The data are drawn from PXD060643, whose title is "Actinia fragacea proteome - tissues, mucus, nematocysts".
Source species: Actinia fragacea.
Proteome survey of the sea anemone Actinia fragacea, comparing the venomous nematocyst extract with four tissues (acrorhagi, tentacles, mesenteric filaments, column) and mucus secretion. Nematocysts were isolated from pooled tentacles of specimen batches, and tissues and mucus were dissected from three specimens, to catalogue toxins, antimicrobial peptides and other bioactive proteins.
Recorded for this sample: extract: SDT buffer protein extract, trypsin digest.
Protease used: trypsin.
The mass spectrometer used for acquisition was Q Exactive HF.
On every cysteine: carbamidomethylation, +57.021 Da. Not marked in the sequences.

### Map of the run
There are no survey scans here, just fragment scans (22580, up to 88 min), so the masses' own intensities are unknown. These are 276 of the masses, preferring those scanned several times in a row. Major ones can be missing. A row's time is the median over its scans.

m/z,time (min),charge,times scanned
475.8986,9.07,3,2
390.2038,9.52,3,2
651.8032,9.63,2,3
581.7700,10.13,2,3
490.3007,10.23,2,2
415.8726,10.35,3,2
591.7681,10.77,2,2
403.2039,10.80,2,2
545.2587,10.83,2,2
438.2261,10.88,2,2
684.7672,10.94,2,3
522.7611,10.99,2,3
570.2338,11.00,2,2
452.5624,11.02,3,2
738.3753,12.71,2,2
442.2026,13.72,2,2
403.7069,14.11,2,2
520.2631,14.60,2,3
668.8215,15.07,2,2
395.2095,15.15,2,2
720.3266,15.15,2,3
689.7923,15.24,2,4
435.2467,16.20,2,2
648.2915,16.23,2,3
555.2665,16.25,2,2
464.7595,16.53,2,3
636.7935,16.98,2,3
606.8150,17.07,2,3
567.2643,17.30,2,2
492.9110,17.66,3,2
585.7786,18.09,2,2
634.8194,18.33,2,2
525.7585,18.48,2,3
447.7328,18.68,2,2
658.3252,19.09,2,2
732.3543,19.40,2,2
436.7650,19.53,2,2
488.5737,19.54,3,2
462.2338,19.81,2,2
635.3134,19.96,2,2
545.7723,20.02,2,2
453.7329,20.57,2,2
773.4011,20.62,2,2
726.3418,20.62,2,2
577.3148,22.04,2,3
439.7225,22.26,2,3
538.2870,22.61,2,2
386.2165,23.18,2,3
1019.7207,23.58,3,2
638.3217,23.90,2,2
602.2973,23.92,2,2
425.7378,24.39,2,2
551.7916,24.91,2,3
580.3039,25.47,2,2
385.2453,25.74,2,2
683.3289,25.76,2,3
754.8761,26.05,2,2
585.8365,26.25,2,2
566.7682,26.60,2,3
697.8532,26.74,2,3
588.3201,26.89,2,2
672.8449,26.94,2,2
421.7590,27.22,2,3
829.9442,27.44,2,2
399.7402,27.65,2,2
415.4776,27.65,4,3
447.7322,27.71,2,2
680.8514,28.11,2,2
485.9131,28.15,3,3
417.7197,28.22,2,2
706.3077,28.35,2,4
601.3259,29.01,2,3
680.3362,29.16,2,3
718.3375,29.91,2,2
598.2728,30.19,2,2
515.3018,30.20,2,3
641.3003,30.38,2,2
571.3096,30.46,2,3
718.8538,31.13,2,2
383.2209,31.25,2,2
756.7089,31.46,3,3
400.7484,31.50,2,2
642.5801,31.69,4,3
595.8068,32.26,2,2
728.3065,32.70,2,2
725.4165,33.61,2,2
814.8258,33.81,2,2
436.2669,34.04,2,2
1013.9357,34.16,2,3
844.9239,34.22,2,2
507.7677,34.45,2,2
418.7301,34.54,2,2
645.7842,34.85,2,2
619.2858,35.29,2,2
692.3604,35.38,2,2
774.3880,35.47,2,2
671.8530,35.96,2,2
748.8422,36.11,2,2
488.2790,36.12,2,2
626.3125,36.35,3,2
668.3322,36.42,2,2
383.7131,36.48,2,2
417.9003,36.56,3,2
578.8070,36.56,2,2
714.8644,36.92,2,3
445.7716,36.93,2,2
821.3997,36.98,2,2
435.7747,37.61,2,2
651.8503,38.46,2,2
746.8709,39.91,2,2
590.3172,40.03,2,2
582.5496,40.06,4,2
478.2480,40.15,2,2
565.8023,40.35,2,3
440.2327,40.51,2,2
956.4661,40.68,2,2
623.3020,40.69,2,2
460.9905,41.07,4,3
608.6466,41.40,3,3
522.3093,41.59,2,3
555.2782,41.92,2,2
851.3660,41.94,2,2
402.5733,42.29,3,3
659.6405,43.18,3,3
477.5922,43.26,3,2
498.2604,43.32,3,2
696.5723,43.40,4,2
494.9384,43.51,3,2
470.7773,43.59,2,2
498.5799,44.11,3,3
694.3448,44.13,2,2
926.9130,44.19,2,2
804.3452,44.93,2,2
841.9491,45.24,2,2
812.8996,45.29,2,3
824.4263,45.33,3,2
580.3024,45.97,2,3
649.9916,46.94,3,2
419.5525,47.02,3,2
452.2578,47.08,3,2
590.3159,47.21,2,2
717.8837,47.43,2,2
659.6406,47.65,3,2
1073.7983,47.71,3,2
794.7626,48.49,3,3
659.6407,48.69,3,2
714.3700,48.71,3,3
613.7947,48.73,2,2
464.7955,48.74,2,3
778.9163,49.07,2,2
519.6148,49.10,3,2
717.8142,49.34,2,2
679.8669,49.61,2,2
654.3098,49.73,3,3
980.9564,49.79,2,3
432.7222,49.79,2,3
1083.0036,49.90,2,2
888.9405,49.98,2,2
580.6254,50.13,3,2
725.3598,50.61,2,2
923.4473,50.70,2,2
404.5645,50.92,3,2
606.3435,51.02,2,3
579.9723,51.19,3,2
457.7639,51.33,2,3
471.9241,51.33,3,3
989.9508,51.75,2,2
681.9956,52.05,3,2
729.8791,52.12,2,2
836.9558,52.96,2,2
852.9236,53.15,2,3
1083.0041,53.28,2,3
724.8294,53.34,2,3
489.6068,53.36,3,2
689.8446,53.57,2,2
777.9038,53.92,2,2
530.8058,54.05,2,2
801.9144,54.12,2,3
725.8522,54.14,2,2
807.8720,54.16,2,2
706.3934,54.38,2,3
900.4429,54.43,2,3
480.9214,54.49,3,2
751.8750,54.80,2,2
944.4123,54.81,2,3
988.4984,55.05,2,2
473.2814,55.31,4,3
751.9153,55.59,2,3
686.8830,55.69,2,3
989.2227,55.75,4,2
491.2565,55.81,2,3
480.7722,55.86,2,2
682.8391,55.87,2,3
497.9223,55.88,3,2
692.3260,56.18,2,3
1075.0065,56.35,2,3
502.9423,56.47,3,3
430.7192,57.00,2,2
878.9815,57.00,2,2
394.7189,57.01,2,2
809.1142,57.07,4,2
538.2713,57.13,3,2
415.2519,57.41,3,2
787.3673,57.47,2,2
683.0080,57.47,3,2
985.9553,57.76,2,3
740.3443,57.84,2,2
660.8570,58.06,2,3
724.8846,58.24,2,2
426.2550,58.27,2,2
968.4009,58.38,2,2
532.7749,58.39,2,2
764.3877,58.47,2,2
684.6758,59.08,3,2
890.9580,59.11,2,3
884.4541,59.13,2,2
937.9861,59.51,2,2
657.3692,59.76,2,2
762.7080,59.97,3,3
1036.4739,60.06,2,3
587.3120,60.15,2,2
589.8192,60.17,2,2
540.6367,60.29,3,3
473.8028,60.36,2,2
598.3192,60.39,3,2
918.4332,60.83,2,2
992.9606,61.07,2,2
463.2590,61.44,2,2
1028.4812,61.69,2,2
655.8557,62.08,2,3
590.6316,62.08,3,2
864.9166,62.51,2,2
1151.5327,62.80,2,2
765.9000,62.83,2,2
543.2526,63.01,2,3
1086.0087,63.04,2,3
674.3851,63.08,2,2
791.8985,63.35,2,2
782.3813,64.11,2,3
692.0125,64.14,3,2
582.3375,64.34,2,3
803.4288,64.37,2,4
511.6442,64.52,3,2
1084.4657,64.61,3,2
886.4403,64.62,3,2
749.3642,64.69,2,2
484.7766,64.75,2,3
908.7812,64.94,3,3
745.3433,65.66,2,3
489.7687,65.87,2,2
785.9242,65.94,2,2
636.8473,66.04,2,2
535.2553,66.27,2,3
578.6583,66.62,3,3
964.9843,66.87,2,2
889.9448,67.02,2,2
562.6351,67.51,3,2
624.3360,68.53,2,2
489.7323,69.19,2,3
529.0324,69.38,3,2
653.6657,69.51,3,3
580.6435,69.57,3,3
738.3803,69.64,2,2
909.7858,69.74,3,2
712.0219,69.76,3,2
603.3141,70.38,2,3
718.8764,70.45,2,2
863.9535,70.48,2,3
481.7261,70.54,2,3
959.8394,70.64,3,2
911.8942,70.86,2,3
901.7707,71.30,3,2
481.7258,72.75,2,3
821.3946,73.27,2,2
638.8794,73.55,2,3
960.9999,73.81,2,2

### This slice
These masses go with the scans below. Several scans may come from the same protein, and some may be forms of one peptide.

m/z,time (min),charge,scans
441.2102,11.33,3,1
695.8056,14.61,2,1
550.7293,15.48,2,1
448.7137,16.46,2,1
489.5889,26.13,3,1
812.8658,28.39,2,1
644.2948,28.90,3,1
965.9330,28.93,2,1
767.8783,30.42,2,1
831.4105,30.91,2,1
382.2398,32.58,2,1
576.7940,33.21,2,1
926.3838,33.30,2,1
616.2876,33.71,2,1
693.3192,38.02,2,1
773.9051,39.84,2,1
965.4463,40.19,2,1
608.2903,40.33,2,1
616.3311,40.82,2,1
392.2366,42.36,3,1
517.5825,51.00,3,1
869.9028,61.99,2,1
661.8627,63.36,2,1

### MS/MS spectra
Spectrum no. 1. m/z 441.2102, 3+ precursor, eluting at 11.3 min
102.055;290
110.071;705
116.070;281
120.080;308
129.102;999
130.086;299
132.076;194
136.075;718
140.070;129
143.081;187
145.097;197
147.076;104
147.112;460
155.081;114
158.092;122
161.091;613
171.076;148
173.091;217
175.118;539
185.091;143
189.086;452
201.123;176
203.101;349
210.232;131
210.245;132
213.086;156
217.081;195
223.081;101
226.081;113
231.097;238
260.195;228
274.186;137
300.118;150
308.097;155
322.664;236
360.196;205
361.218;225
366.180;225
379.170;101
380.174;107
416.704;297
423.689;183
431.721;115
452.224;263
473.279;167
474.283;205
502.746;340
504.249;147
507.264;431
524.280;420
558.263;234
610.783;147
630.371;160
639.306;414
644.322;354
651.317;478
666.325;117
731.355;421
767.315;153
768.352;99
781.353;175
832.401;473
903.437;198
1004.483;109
Match: TSETATSHFNAR
Match probability: 99%
Ions assigned:
- 102.055: E immonium
- 110.071: H immonium
- 120.080: F immonium
- 145.097: int(TA-CO)
- 155.081: int(TA-H2O)
- 158.092: y1-NH3
- 161.091: a2
- 171.076: b2-H2O
- 173.091: int(TA)
- 175.118: y1
- 189.086: b2
- 203.101: int(ET-CO)
- 213.086: int(ET-H2O)
- 217.081: int(SE)
- 231.097: int(ET)
- 300.118: b3-H2O
- 322.664: y5²⁺
- 360.196: y3
- 366.180: y6²⁺
- 416.704: y7²⁺
- 452.224: y8²⁺
- 502.746: y9²⁺
- 507.264: y4
- 558.263: y10-H2O²⁺
- 610.783: y11²⁺
- 644.322: y5
- 731.355: y6
- 832.401: y7
- 903.437: y8
- 1004.483: y9

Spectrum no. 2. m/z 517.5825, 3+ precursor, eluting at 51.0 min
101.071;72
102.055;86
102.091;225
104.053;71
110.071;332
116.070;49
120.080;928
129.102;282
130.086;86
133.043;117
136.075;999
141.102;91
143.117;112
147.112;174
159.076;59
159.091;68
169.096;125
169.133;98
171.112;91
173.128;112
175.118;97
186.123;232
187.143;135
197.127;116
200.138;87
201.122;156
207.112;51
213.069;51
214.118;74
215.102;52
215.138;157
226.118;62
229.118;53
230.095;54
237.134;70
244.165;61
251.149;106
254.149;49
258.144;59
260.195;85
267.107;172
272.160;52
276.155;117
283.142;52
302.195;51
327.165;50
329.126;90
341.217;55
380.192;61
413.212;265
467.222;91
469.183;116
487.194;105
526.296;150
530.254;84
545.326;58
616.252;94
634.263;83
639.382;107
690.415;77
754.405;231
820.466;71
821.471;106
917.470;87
Match: CPAGTFYDLLHEK
Match probability: 99%
Ions assigned:
- 102.055: E immonium
- 110.071: H immonium
- 120.080: F immonium
- 129.102: y1-H2O
- 130.086: y1-NH3
- 133.043: a1
- 136.075: Y immonium
- 141.102: int(PA-CO)
- 147.112: y1
- 159.076: int(GT)
- 169.096: int(PA)
- 201.122: int(DL-CO)
- 207.112: y3²⁺
- 226.118: int(PAG)
- 229.118: int(DL)
- 230.095: a2
- 251.149: int(LH)
- 258.144: y2-H2O
- 267.107: int(HE)
- 276.155: y2
- 327.165: int(PAGT)
- 329.126: b3
- 380.192: int(LHE)
- 413.212: y3
- 469.183: b5-H2O
- 487.194: b5
- 526.296: y4
- 616.252: b6-H2O
- 634.263: b6
- 639.382: y5
- 754.405: y6
- 917.470: y7

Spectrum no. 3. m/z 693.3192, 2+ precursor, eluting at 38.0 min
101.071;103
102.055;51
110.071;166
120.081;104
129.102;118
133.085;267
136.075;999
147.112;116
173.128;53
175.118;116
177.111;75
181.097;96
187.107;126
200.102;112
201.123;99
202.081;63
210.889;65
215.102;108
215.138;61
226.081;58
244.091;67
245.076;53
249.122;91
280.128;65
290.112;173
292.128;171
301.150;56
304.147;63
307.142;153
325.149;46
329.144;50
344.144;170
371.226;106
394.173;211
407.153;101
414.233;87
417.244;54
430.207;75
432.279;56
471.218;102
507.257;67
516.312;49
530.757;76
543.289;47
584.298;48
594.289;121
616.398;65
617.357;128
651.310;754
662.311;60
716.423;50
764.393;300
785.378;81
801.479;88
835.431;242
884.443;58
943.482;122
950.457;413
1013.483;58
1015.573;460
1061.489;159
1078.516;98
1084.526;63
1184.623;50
Match: GSYQDAIGSLSCK
Match probability: 99%
Ions assigned:
- 101.071: Q immonium
- 129.102: y1-H2O
- 136.075: Y immonium
- 147.112: y1
- 173.128: int(SL-CO)
- 201.123: int(SL)
- 244.091: int(QD)
- 280.128: a3
- 290.112: b3-H2O
- 292.128: int(YQ)
- 307.142: y2
- 371.226: int(IGSL)
- 394.173: y3
- 407.153: int(YQD)
- 507.257: y4
- 530.757: y10-H2O²⁺
- 594.289: y5
- 651.310: y6
- 764.393: y7
- 835.431: y8
- 950.457: y9
- 1061.489: b11-H2O
- 1078.516: y10

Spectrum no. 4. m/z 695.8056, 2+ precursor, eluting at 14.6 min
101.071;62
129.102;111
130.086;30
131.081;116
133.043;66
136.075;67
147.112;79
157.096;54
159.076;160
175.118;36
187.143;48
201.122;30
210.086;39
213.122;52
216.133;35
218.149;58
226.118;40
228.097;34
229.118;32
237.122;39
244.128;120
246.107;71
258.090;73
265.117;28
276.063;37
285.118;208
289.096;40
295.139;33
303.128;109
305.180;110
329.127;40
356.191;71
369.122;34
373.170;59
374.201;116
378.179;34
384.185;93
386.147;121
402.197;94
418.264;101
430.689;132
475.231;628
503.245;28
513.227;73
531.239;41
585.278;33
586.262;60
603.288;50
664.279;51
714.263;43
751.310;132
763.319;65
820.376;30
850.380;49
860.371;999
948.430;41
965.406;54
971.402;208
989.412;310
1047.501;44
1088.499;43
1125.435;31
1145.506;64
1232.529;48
Match: SASGVEPCQPCAK
Match probability: 99%
Ions assigned:
- 101.071: Q immonium
- 129.102: y1-H2O
- 130.086: y1-NH3
- 131.081: a2
- 133.043: C(cam) immonium
- 147.112: y1
- 157.096: int(GV)
- 159.076: b2
- 201.122: y2-NH3
- 218.149: y2
- 226.118: int(QP)
- 228.097: b3-H2O
- 229.118: int(VE)
- 244.128: int(SGV)
- 246.107: b3
- 258.090: int(PC)
- 285.118: b4-H2O
- 289.096: int(CQ)
- 303.128: b4
- 329.127: int(PCA)
- 373.170: int(SGVE)
- 374.201: a5
- 378.179: y3
- 384.185: b5-H2O
- 386.147: int(PCQ)
- 402.197: b5
- 430.689: y7²⁺
- 475.231: y4
- 503.245: a6
- 513.227: b6-H2O
- 531.239: b6
- 586.262: y5-NH3
- 603.288: y5
- 714.263: int(PCQPCA)
- 763.319: y6
- 860.371: y7
- 971.402: y8-H2O
- 989.412: y8
- 1145.506: y10
- 1232.529: y11

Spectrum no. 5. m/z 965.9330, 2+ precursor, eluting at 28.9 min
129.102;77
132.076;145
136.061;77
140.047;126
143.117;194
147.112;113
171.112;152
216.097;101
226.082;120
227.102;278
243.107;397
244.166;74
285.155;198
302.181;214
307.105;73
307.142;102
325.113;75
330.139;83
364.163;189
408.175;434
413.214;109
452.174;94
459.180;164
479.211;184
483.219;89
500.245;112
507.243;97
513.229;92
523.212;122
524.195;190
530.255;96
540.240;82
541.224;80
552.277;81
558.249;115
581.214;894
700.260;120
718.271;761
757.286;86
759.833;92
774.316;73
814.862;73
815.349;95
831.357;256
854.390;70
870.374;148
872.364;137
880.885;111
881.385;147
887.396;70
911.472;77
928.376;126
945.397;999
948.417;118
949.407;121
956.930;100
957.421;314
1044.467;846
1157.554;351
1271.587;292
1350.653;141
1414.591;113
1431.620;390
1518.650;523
Match: GLNQSCNLVNLHGCGCK
Match probability: 99%
Ions assigned:
- 129.102: y1-H2O
- 143.117: a2
- 147.112: y1
- 171.112: b2
- 216.097: int(QS)
- 243.107: int(NQ)
- 285.155: b3
- 307.142: y2
- 330.139: int(NQS)
- 364.163: y3
- 413.214: b4
- 483.219: b5-NH3
- 500.245: b5
- 524.195: y4
- 581.214: y5
- 718.271: y6
- 757.286: b7-NH3
- 759.833: y13²⁺
- 774.316: b7
- 814.862: y14-H2O²⁺
- 815.349: y14-NH3²⁺
- 831.357: y7
- 870.374: b8-NH3
- 872.364: y15-NH3²⁺
- 880.885: y15²⁺
- 881.385: y15²⁺ M+1
- 887.396: b8
- 928.376: y8-NH3
- 945.397: y8
- 956.930: p-H2O²⁺
- 957.421: p-NH3²⁺
- 1044.467: y9
- 1157.554: y10
- 1271.587: y11
- 1350.653: b12
- 1414.591: y12-NH3
- 1431.620: y12
- 1518.650: y13

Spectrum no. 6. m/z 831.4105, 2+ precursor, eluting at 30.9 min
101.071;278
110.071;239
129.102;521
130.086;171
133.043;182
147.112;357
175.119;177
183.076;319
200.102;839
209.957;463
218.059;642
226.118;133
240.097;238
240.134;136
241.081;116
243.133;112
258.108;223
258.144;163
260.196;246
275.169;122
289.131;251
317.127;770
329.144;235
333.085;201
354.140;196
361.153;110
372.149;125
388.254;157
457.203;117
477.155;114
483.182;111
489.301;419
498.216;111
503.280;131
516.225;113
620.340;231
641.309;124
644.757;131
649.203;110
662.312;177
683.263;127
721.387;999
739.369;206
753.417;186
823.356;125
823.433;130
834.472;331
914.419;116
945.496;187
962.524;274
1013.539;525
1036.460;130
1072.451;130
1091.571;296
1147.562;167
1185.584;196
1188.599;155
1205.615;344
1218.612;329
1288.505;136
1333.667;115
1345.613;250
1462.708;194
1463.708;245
Match: AQEQNEQITMTQIK
Match probability: 99%
Ions assigned:
- 101.071: Q immonium
- 129.102: y1-H2O
- 130.086: y1-NH3
- 147.112: y1
- 183.076: b2-NH3
- 200.102: b2
- 260.196: y2
- 329.144: b3
- 354.140: int(EQN-H2O)
- 361.153: int(MTQ)
- 372.149: int(EQN)
- 388.254: y3
- 457.203: b4
- 489.301: y4
- 620.340: y5
- 683.263: b6-NH3
- 721.387: y6
- 834.472: y7
- 945.496: y8-NH3
- 962.524: y8
- 1091.571: y9
- 1205.615: y10
- 1333.667: y11
- 1462.708: y12
- 1463.708: y12 M+1
Likely also present: CGVCGDPYHLEVQK (2+, m/z 831.37): b2 218.059, y2 275.169, b3 317.127, b4 477.155, y4 503.280, b6 649.203, y6 753.417, y8 1013.539, y10 1185.584, b11 1288.505, y11 1345.613

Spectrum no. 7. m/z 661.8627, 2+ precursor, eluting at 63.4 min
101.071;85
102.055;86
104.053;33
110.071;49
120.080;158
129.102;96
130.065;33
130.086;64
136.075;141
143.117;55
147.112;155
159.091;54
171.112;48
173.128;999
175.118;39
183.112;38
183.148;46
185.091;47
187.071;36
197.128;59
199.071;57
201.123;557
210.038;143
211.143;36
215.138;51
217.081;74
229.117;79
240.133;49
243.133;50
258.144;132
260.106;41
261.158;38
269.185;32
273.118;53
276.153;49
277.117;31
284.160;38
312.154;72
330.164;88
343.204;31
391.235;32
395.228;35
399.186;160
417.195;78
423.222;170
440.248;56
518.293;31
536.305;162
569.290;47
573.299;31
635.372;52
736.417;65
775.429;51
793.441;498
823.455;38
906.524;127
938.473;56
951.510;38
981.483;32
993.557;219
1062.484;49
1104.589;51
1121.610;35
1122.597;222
Match: SLESIGTVLFEK
Match probability: 99%
Ions assigned:
- 102.055: E immonium
- 120.080: F immonium
- 129.102: y1-H2O
- 130.086: y1-NH3
- 143.117: int(IG-CO)
- 147.112: y1
- 171.112: int(IG)
- 173.128: a2
- 183.112: b2-H2O
- 199.071: int(ES-H2O)
- 201.123: b2
- 215.138: int(LE-CO)
- 217.081: int(ES)
- 243.133: int(LE)
- 258.144: y2-H2O
- 261.158: int(LF)
- 276.153: y2
- 277.117: int(FE)
- 312.154: b3-H2O
- 330.164: b3
- 399.186: b4-H2O
- 417.195: b4
- 423.222: y3
- 518.293: y4-H2O
- 536.305: y4
- 569.290: b6-H2O
- 635.372: y5
- 736.417: y6
- 775.429: y7-H2O
- 793.441: y7
- 906.524: y8
- 993.557: y9
- 1104.589: y10-H2O
- 1122.597: y10

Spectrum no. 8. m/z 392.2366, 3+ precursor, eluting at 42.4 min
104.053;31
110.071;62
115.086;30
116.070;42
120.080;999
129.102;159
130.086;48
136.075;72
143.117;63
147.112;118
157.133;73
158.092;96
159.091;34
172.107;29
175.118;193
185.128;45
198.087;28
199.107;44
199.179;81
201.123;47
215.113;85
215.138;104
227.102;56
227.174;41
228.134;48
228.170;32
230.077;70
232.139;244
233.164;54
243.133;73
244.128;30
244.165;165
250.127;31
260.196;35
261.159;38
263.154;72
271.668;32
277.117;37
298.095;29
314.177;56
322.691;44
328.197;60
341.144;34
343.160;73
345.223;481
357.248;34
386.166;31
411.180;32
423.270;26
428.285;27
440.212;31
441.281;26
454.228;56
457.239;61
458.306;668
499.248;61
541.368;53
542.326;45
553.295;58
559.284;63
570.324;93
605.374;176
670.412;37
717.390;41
Match: VKDNLFLLGR
Match probability: 95%
Ions assigned:
- 120.080: F immonium
- 158.092: y1-NH3
- 175.118: y1
- 199.179: int(LL-CO)
- 215.113: y2-NH3
- 227.174: int(LL)
- 228.134: int(NL)
- 228.170: b2
- 230.077: int(DN)
- 232.139: y2
- 233.164: int(LF-CO)
- 244.128: int(KD)
- 261.159: int(LF)
- 328.197: y3-NH3
- 343.160: int(DNL)
- 345.223: y3
- 440.212: b4-NH3
- 441.281: y4-NH3
- 457.239: b4
- 458.306: y4
- 542.326: a5
- 553.295: b5-NH3
- 570.324: b5
- 605.374: y5
- 717.390: b6

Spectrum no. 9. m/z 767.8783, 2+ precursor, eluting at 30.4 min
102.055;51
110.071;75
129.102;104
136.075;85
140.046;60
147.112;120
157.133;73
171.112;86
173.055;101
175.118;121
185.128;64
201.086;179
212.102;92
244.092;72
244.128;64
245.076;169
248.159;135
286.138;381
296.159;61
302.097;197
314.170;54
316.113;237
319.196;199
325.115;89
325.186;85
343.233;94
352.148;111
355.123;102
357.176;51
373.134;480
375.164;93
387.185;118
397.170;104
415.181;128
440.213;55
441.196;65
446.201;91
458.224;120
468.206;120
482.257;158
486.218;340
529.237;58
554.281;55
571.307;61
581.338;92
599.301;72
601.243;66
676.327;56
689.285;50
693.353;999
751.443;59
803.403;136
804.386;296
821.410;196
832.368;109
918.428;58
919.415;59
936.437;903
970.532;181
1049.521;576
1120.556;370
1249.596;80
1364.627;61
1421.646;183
Match: IGDEAIDQPNYATK
Match probability: 90%
Ions assigned:
- 102.055: E immonium
- 129.102: y1-H2O
- 136.075: Y immonium
- 147.112: y1
- 157.133: int(AI-CO)
- 171.112: b2
- 173.055: int(GD)
- 185.128: int(AI)
- 201.086: int(EA)
- 212.102: int(PN)
- 244.092: int(DQ)
- 245.076: int(DE)
- 248.159: y2
- 286.138: b3
- 296.159: int(EAI-H2O)
- 302.097: int(GDE)
- 314.170: int(EAI)
- 316.113: int(DEA)
- 319.196: y3
- 357.176: int(IDQ)
- 373.134: int(GDEA)
- 375.164: int(PNY)
- 387.185: a4
- 397.170: b4-H2O
- 415.181: b4
- 446.201: int(PNYA)
- 458.224: a5
- 468.206: b5-H2O
- 482.257: y4
- 486.218: b5
- 571.307: a6
- 599.301: b6
- 676.327: y6-NH3
- 693.353: y6
- 803.403: y7-H2O
- 804.386: y7-NH3
- 821.410: y7
- 918.428: y8-H2O
- 919.415: y8-NH3
- 936.437: y8
- 1049.521: y9
- 1120.556: y10
- 1249.596: y11
- 1364.627: y12
- 1421.646: y13

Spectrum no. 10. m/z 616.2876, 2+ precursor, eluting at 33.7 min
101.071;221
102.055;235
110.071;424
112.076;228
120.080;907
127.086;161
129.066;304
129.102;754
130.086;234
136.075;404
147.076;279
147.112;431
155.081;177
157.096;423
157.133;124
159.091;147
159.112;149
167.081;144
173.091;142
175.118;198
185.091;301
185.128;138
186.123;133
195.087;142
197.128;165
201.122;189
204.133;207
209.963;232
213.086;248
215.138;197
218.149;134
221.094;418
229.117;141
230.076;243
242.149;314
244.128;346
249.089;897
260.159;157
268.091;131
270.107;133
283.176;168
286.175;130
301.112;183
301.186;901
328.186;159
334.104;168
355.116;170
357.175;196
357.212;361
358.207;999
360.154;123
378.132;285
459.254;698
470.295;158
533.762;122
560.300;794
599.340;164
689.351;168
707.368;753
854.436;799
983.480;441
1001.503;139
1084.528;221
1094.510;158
Match: M[+15.9949]TEFFTTGPGK
Match probability: 99%
Ions assigned:
- 102.055: E immonium
- 120.080: F immonium
- 127.086: int(GP-CO)
- 129.102: y1-H2O
- 130.086: y1-NH3
- 147.112: y1
- 155.081: int(GP)
- 185.091: b2-CH4SO
- 186.123: y2-H2O
- 204.133: y2
- 221.094: a2
- 249.089: b2
- 283.176: y3-H2O
- 301.186: y3
- 357.175: int(TTGP)
- 358.207: y4
- 378.132: b3
- 459.254: y5
- 533.762: y10-H2O²⁺
- 560.300: y6
- 707.368: y7
- 854.436: y8
- 983.480: y9
- 1084.528: y10

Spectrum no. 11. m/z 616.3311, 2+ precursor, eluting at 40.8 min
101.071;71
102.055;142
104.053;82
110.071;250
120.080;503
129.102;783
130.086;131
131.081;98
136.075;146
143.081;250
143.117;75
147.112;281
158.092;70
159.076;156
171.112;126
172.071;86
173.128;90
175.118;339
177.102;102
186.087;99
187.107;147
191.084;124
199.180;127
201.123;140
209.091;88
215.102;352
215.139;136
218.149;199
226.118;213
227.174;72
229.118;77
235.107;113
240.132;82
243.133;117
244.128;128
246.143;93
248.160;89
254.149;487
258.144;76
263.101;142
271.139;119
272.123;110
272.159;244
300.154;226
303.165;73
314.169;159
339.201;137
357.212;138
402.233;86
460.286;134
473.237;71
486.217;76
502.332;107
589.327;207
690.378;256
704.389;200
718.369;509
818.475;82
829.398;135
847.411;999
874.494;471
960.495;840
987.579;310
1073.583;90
Match: ASILEEETLAR
Match probability: 99%
Ions assigned:
- 102.055: E immonium
- 131.081: a2
- 158.092: y1-NH3
- 159.076: b2
- 175.118: y1
- 254.149: b3-H2O
- 272.159: b3
- 460.286: y4
- 589.327: y5
- 718.369: y6
- 829.398: y7-H2O
- 847.411: y7
- 960.495: y8
- 1073.583: y9

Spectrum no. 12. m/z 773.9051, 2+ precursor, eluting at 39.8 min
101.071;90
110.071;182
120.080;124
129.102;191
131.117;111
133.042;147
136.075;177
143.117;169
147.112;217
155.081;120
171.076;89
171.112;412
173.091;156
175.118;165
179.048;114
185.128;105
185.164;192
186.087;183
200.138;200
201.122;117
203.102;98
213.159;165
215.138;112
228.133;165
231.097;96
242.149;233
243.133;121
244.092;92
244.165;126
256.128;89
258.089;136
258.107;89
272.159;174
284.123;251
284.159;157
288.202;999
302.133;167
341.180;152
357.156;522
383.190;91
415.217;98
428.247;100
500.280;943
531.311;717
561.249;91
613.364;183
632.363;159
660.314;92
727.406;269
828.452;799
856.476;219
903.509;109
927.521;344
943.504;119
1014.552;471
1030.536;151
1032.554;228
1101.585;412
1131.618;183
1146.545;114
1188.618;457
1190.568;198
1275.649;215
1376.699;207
Match: VATSSSSVTNIPDLR
Match probability: 99%
Ions assigned:
- 143.117: a2
- 155.081: int(AT-H2O)
- 171.112: b2
- 173.091: int(AT)
- 175.118: y1
- 200.138: int(NI-CO)
- 201.122: int(VT)
- 228.133: int(NI)
- 244.165: a3
- 272.159: b3
- 288.202: y2
- 341.180: b4-H2O
- 428.247: int(VTNI)
- 500.280: y4
- 613.364: y5
- 727.406: y6
- 828.452: y7
- 927.521: y8
- 1014.552: y9
- 1101.585: y10
- 1188.618: y11
- 1275.649: y12
- 1376.699: y13

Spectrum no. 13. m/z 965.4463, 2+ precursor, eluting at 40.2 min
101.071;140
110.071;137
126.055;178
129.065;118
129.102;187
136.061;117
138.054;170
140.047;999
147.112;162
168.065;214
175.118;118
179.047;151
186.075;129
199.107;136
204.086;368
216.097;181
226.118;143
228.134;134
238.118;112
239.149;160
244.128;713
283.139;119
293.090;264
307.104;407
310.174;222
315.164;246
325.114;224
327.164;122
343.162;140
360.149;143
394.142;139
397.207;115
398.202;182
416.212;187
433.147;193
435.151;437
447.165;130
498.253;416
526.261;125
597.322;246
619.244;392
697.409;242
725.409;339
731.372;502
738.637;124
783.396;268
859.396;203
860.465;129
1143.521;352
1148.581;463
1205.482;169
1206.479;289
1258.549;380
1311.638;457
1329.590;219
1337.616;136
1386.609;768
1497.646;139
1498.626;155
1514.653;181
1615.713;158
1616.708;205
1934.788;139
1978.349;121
Match: SGVATQGADGSSEWVTSYK
Match probability: 99%
Ions assigned:
- 101.071: Q immonium
- 129.102: y1-H2O
- 147.112: y1
- 226.118: b3-H2O
- 228.134: int(GVA)
- 244.128: b3
- 310.174: y2
- 315.164: b4
- 397.207: y3
- 398.202: b5-H2O
- 416.212: b5
- 498.253: y4
- 526.261: b6-H2O
- 597.322: y5
- 783.396: y6
- 1143.521: y10
- 1258.549: y11
- 1329.590: y12
- 1386.609: y13
- 1497.646: y14-NH3
- 1514.653: y14
- 1615.713: y15
- 1616.708: y15 M+1

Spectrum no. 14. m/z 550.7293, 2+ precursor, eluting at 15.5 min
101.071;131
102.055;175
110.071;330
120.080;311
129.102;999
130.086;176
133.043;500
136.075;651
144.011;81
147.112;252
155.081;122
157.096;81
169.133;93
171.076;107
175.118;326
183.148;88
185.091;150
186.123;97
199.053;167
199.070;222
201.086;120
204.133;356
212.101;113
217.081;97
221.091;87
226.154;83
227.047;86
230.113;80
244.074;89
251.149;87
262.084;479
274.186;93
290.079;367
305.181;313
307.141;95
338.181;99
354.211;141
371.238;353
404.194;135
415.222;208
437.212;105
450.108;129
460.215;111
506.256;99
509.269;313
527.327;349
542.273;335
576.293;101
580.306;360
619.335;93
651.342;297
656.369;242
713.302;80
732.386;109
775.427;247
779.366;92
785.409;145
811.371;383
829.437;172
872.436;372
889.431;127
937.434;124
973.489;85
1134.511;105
Match: CECAAGFTGK
Match probability: 99%
Ions assigned:
- 102.055: E immonium
- 120.080: F immonium
- 129.102: y1-H2O
- 130.086: y1-NH3
- 133.043: a1
- 147.112: y1
- 186.123: y2-H2O
- 204.133: y2
- 262.084: a2
- 290.079: b2
- 305.181: y3
- 450.108: b3
- 509.269: y5
- 580.306: y6
- 651.342: y7
- 811.371: y8

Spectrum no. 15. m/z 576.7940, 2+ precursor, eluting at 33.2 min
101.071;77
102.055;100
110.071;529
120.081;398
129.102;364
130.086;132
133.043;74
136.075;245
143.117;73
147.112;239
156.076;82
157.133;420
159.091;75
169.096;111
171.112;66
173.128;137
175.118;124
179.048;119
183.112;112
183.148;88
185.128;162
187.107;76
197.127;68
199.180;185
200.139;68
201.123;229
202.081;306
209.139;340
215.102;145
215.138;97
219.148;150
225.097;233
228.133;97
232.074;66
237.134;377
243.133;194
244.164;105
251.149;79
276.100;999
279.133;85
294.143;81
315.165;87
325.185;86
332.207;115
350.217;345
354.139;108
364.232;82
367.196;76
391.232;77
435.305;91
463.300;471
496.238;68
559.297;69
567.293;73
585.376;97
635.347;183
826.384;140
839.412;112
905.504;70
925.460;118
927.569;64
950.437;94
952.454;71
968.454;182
Match: AIETEIEGYK
Match probability: 85%
Ions assigned:
- 102.055: E immonium
- 129.102: y1-H2O
- 130.086: y1-NH3
- 136.075: Y immonium
- 147.112: y1
- 157.133: a2
- 185.128: b2
- 367.196: y3
- 496.238: y4
- 839.412: y7
- 950.437: y8-H2O
- 968.454: y8

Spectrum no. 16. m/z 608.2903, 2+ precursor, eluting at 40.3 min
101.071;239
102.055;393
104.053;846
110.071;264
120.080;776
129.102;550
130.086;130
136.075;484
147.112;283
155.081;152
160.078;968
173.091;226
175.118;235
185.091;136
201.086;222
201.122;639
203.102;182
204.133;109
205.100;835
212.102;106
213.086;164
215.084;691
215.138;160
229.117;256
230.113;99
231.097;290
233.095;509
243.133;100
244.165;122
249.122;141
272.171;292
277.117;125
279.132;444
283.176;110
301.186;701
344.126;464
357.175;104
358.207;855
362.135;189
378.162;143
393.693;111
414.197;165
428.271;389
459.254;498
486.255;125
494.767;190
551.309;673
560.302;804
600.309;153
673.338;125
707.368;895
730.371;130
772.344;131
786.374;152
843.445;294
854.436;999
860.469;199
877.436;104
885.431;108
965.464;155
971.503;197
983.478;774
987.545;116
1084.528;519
Relative to scan 10, this peptide measures about 15.99 Da lighter. Recurring here: that scan's y3, y4, y5, y6, y7, y8, y9 and y10. Moved by the same mass: that scan's b2 to 233.095, b3 to 362.135.
Match: MTEFFTTGPGK
Match probability: 99%
Ions assigned:
- 102.055: E immonium
- 104.053: M immonium
- 120.080: F immonium
- 129.102: y1-H2O
- 130.086: y1-NH3
- 147.112: y1
- 155.081: int(GP)
- 185.091: int(TT-H2O)
- 203.102: int(TT)
- 204.133: y2
- 205.100: a2
- 212.102: int(GPG)
- 213.086: int(TE-H2O)
- 215.084: b2-H2O
- 231.097: int(TE)
- 233.095: b2
- 249.122: int(FT)
- 277.117: int(EF)
- 283.176: y3-H2O
- 301.186: y3
- 344.126: b3-H2O
- 357.175: int(TTGP)
- 358.207: y4
- 362.135: b3
- 378.162: int(TEF)
- 459.254: y5
- 560.302: y6
- 707.368: y7
- 854.436: y8
- 965.464: y9-H2O
- 983.478: y9
- 1084.528: y10

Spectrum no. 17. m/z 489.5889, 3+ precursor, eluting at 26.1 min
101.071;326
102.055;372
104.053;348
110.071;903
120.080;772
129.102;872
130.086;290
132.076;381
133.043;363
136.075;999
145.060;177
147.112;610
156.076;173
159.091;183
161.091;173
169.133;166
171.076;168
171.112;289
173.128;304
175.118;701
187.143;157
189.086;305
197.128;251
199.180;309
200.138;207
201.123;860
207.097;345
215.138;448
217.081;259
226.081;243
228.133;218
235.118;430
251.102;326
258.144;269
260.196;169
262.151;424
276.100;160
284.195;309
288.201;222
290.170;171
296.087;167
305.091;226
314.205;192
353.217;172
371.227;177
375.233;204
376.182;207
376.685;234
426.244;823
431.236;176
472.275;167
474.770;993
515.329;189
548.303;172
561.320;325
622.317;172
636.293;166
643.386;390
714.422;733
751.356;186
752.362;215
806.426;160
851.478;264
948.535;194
Match: NQEFPHAQQVLR
Match probability: 99%
Ions assigned:
- 101.071: Q immonium
- 102.055: E immonium
- 110.071: H immonium
- 120.080: F immonium
- 175.118: y1
- 226.081: b2-NH3
- 288.201: y2
- 426.244: y7²⁺
- 474.770: y8²⁺
- 515.329: y4
- 548.303: y9²⁺
- 643.386: y5
- 714.422: y6
- 851.478: y7
- 948.535: y8

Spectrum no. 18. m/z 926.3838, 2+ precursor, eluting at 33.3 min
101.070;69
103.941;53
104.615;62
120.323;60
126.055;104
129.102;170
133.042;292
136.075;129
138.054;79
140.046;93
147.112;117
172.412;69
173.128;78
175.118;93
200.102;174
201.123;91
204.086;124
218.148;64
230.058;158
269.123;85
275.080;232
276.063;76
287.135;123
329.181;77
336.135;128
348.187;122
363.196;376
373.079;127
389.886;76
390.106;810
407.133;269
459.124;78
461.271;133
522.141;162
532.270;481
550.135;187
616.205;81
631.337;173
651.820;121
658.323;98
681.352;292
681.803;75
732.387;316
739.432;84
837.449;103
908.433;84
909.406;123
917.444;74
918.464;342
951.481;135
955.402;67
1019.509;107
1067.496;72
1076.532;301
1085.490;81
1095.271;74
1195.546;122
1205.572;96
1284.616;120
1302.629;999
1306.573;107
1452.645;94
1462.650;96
Match: CNDCPEGTWTVGQEAK
Match probability: 99%
Ions assigned:
- 101.070: Q immonium
- 129.102: y1-H2O
- 133.042: a1
- 147.112: y1
- 201.123: y2-NH3
- 218.148: y2
- 275.080: b2
- 276.063: int(DC)
- 329.181: y3-H2O
- 373.079: b3-NH3
- 390.106: b3
- 522.141: a4
- 532.270: y5
- 550.135: b4
- 631.337: y6
- 651.820: y12²⁺
- 732.387: y7
- 918.464: y8
- 1019.509: y9
- 1076.532: y10
- 1205.572: y11
- 1284.616: y12-H2O
- 1302.629: y12
- 1462.650: y13

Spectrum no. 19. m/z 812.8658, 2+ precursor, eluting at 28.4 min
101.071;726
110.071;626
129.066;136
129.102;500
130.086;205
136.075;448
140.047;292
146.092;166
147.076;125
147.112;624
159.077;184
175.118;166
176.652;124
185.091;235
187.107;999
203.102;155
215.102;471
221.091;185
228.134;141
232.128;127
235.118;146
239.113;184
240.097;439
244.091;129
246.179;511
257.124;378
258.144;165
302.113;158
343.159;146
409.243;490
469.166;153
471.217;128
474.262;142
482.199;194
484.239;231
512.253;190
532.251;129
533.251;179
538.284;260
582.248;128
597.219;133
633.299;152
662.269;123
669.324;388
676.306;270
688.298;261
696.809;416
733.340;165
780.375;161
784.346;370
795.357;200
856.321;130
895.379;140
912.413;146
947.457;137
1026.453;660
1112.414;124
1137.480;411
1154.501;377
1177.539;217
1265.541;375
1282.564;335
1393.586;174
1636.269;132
Match: DVQQQNQDMEYVK
Match probability: 99%
Ions assigned:
- 101.071: Q immonium
- 129.102: y1-H2O
- 130.086: y1-NH3
- 136.075: Y immonium
- 147.112: y1
- 187.107: a2
- 215.102: b2
- 228.134: int(VQ)
- 244.091: int(QD)
- 246.179: y2
- 257.124: int(QQ)
- 343.159: b3
- 409.243: y3
- 471.217: b4
- 538.284: y4
- 582.248: b5-NH3
- 669.324: y5
- 696.809: y11-H2O²⁺
- 784.346: y6
- 895.379: y7-NH3
- 912.413: y7
- 1026.453: y8
- 1137.480: y9-NH3
- 1154.501: y9
- 1265.541: y10-NH3
- 1282.564: y10
- 1393.586: y11-NH3

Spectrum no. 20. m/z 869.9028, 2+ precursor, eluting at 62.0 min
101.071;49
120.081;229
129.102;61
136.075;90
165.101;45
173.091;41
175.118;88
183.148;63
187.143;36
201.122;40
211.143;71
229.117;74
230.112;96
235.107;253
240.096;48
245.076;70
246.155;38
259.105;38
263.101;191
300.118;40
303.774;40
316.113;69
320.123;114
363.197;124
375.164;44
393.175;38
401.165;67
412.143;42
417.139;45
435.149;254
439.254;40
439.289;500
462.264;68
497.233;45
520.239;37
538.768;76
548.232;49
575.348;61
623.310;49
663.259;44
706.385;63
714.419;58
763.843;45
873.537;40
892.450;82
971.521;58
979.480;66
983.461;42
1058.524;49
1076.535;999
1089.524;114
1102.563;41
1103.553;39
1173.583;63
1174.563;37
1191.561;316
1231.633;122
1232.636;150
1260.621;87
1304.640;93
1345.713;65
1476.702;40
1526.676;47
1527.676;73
Match: DEAYSAMQEALNLQR
Match probability: 90%
Ions assigned:
- 101.071: Q immonium
- 136.075: Y immonium
- 175.118: y1
- 245.076: b2
- 316.113: b3
- 714.419: y6
- 971.521: y8
- 1102.563: y9
- 1173.583: y10
- 1260.621: y11
- 1476.702: y13-H2O

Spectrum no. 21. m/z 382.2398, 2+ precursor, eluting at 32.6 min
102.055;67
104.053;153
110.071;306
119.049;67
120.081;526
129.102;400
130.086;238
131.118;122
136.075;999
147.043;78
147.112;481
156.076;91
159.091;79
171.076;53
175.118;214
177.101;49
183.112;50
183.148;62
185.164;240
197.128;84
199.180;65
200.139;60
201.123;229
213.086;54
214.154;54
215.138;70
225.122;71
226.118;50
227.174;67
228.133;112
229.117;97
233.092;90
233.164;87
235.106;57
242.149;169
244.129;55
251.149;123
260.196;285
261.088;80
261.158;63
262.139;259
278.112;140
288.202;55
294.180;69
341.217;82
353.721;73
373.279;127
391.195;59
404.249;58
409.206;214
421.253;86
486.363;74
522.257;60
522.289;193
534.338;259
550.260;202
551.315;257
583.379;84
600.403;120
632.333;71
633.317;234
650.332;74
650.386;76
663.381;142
Match: IVFSGIK
Match probability: 85%
Runners-up: IVAGYIK 10%
The evidence is split between these peptides.
Ions assigned, assuming the first:
- 120.081: F immonium
- 129.102: y1-H2O
- 130.086: y1-NH3
- 147.112: y1
- 185.164: a2
- 260.196: y2
- 391.195: int(VFSG)
- 404.249: y4
- 551.315: y5
- 650.386: y6

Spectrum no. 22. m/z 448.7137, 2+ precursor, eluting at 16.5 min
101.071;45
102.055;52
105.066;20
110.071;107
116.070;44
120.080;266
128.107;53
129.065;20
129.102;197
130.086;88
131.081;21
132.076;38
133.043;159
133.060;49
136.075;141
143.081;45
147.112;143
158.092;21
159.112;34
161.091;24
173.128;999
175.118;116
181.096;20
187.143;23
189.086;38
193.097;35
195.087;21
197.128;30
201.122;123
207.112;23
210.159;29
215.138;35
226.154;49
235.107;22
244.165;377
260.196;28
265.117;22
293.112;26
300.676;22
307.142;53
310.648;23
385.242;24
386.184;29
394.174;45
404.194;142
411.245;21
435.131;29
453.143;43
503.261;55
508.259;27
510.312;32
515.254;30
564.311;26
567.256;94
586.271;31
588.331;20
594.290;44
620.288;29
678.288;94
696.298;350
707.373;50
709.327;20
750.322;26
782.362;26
Match: SIEYCPK
Match probability: 99%
Ions assigned:
- 102.055: E immonium
- 129.102: y1-H2O
- 130.086: y1-NH3
- 133.043: C(cam) immonium
- 136.075: Y immonium
- 147.112: y1
- 173.128: a2
- 201.122: b2
- 226.154: y2-H2O
- 244.165: y2
- 265.117: int(EY-CO)
- 293.112: int(EY)
- 386.184: y3-H2O
- 404.194: y3
- 435.131: int(EYC-H2O)
- 453.143: int(EYC)
- 567.256: y4
- 678.288: y5-H2O
- 696.298: y5

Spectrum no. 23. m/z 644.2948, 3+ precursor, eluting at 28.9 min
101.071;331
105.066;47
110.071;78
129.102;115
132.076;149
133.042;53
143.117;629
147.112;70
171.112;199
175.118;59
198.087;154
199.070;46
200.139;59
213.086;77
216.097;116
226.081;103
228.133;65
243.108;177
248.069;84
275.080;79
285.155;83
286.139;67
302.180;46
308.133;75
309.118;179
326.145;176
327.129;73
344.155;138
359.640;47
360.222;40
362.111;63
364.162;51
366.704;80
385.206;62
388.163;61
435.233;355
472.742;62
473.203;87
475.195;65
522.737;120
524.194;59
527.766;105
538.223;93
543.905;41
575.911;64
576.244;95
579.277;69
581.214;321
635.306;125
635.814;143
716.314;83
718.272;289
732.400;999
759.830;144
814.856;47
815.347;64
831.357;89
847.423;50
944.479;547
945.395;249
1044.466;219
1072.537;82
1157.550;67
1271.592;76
The same neutral mass as scan 5, in a different charge state and at about the same time. The peaks in common include that scan's y5, y6, y7, y8, y9, y10, y11 and y13²⁺.
Match: GLNQSCNLVNLHGCGCK
Match probability: 99%
Ions assigned:
- 101.071: Q immonium
- 110.071: H immonium
- 129.102: y1-H2O
- 133.042: C(cam) immonium
- 143.117: a2
- 147.112: y1
- 171.112: b2
- 275.080: int(GCG)
- 285.155: b3
- 359.640: y6²⁺
- 362.111: int(SCN)
- 364.162: y3
- 388.163: int(CNL)
- 473.203: y8²⁺
- 475.195: int(SCNL)
- 522.737: y9²⁺
- 524.194: y4
- 579.277: y10²⁺
- 581.214: y5
- 716.314: y12²⁺
- 718.272: y6
- 759.830: y13²⁺
- 814.856: y14-H2O²⁺
- 815.347: y14-NH3²⁺
- 831.357: y7
- 945.395: y8
- 1044.466: y9
- 1157.550: y10
- 1271.592: y11

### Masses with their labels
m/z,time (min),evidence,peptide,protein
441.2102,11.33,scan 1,TSETATSHFNAR,Outer dynein arm protein 1-like (A0A6P8IKC0)
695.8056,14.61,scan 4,SASGVEPCQPCAK,"Sushi, von Willebrand factor type A, EGF and pentraxin domain-containing protein 1-like isoform X1 (A0A6P8GYC5)"
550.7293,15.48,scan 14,CECAAGFTGK,"Sushi, von Willebrand factor type A, EGF and pentraxin domain-containing protein 1-like isoform X1 (A0A6P8GYC5)"
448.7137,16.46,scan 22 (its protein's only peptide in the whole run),SIEYCPK,Deleted in malignant brain tumors 1 protein-like isoform X1 (A0A6P8IAJ2) (rests on one peptide)
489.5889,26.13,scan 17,NQEFPHAQQVLR,Coiled-coil domain-containing protein 40-like (A0A6P8HND8)
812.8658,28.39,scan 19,DVQQQNQDMEYVK,Coiled-coil domain-containing protein 40-like (A0A6P8HND8)
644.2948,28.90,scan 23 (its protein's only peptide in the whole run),GLNQSCNLVNLHGCGCK,Uncharacterized protein LOC116296196 (A0A6P8HXH3) (rests on one peptide)
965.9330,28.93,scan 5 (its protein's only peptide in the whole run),GLNQSCNLVNLHGCGCK,Uncharacterized protein LOC116296196 (A0A6P8HXH3) (rests on one peptide)
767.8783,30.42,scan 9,IGDEAIDQPNYATK,Actin-related protein 3 (A0A6P8J1Y2)
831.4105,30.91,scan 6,AQEQNEQITMTQIK,Coiled-coil domain-containing protein 40-like (A0A6P8HND8)
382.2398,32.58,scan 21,IVFSGIK,"Sushi, von Willebrand factor type A, EGF and pentraxin domain-containing protein 1-like isoform X1 (A0A6P8GYC5)"
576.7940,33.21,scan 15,AIETEIEGYK,Coiled-coil domain-containing protein 40-like (A0A6P8HND8)
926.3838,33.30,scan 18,CNDCPEGTWTVGQEAK,"Sushi, von Willebrand factor type A, EGF and pentraxin domain-containing protein 1-like isoform X1 (A0A6P8GYC5)"
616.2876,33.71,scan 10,M[+15.9949]TEFFTTGPGK,Translationally-controlled tumor protein homolog (A0A6P8HQX1)
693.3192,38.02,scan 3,GSYQDAIGSLSCK,"Sushi, von Willebrand factor type A, EGF and pentraxin domain-containing protein 1-like isoform X1 (A0A6P8GYC5)"
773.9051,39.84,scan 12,VATSSSSVTNIPDLR,"Sushi, von Willebrand factor type A, EGF and pentraxin domain-containing protein 1-like isoform X1 (A0A6P8GYC5)"
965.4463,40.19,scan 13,SGVATQGADGSSEWVTSYK,"Sushi, von Willebrand factor type A, EGF and pentraxin domain-containing protein 1-like isoform X1 (A0A6P8GYC5)"
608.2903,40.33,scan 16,MTEFFTTGPGK,Translationally-controlled tumor protein homolog (A0A6P8HQX1)
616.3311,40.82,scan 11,ASILEEETLAR,Outer dynein arm protein 1-like (A0A6P8IKC0)
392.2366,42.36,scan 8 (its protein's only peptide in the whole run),VKDNLFLLGR,Paraspeckle component 1-like (A0A6P8H8D3) (rests on one peptide)
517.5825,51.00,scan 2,CPAGTFYDLLHEK,"Sushi, von Willebrand factor type A, EGF and pentraxin domain-containing protein 1-like isoform X1 (A0A6P8GYC5)"
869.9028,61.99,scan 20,DEAYSAMQEALNLQR,Coiled-coil domain-containing protein 40-like (A0A6P8HND8)
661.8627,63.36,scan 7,SLESIGTVLFEK,"Cholesterol side-chain cleavage enzyme, mitochondrial (A0A6P8I8V3)"

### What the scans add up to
- Scans 1 and 11: 2 peptides of Outer dynein arm protein 1-like (LOC116302271, A0A6P8IKC0, Actinia tenebrosa). These scans cover residues 202-213 and 263-273 of its 543 residues.
- Scans 2, 3, 4, 12, 13, 14, 18 and 21: 8 peptides of Sushi, von Willebrand factor type A, EGF and pentraxin domain-containing protein 1-like isoform X1 (LOC116286217, A0A6P8GYC5, Actinia tenebrosa). These scans cover residues 966-978, 996-1011, 1080-1105, 1150-1159, 1367-1381, 1716-1734 and 2602-2608 of its 2761 residues.
- Scans 6, 15, 17, 19 and 20: 5 peptides of Coiled-coil domain-containing protein 40-like (LOC116291159, A0A6P8HND8, Actinia tenebrosa). These scans cover residues 370-384, 389-398, 404-417, 650-662 and 975-986 of its 1000 residues.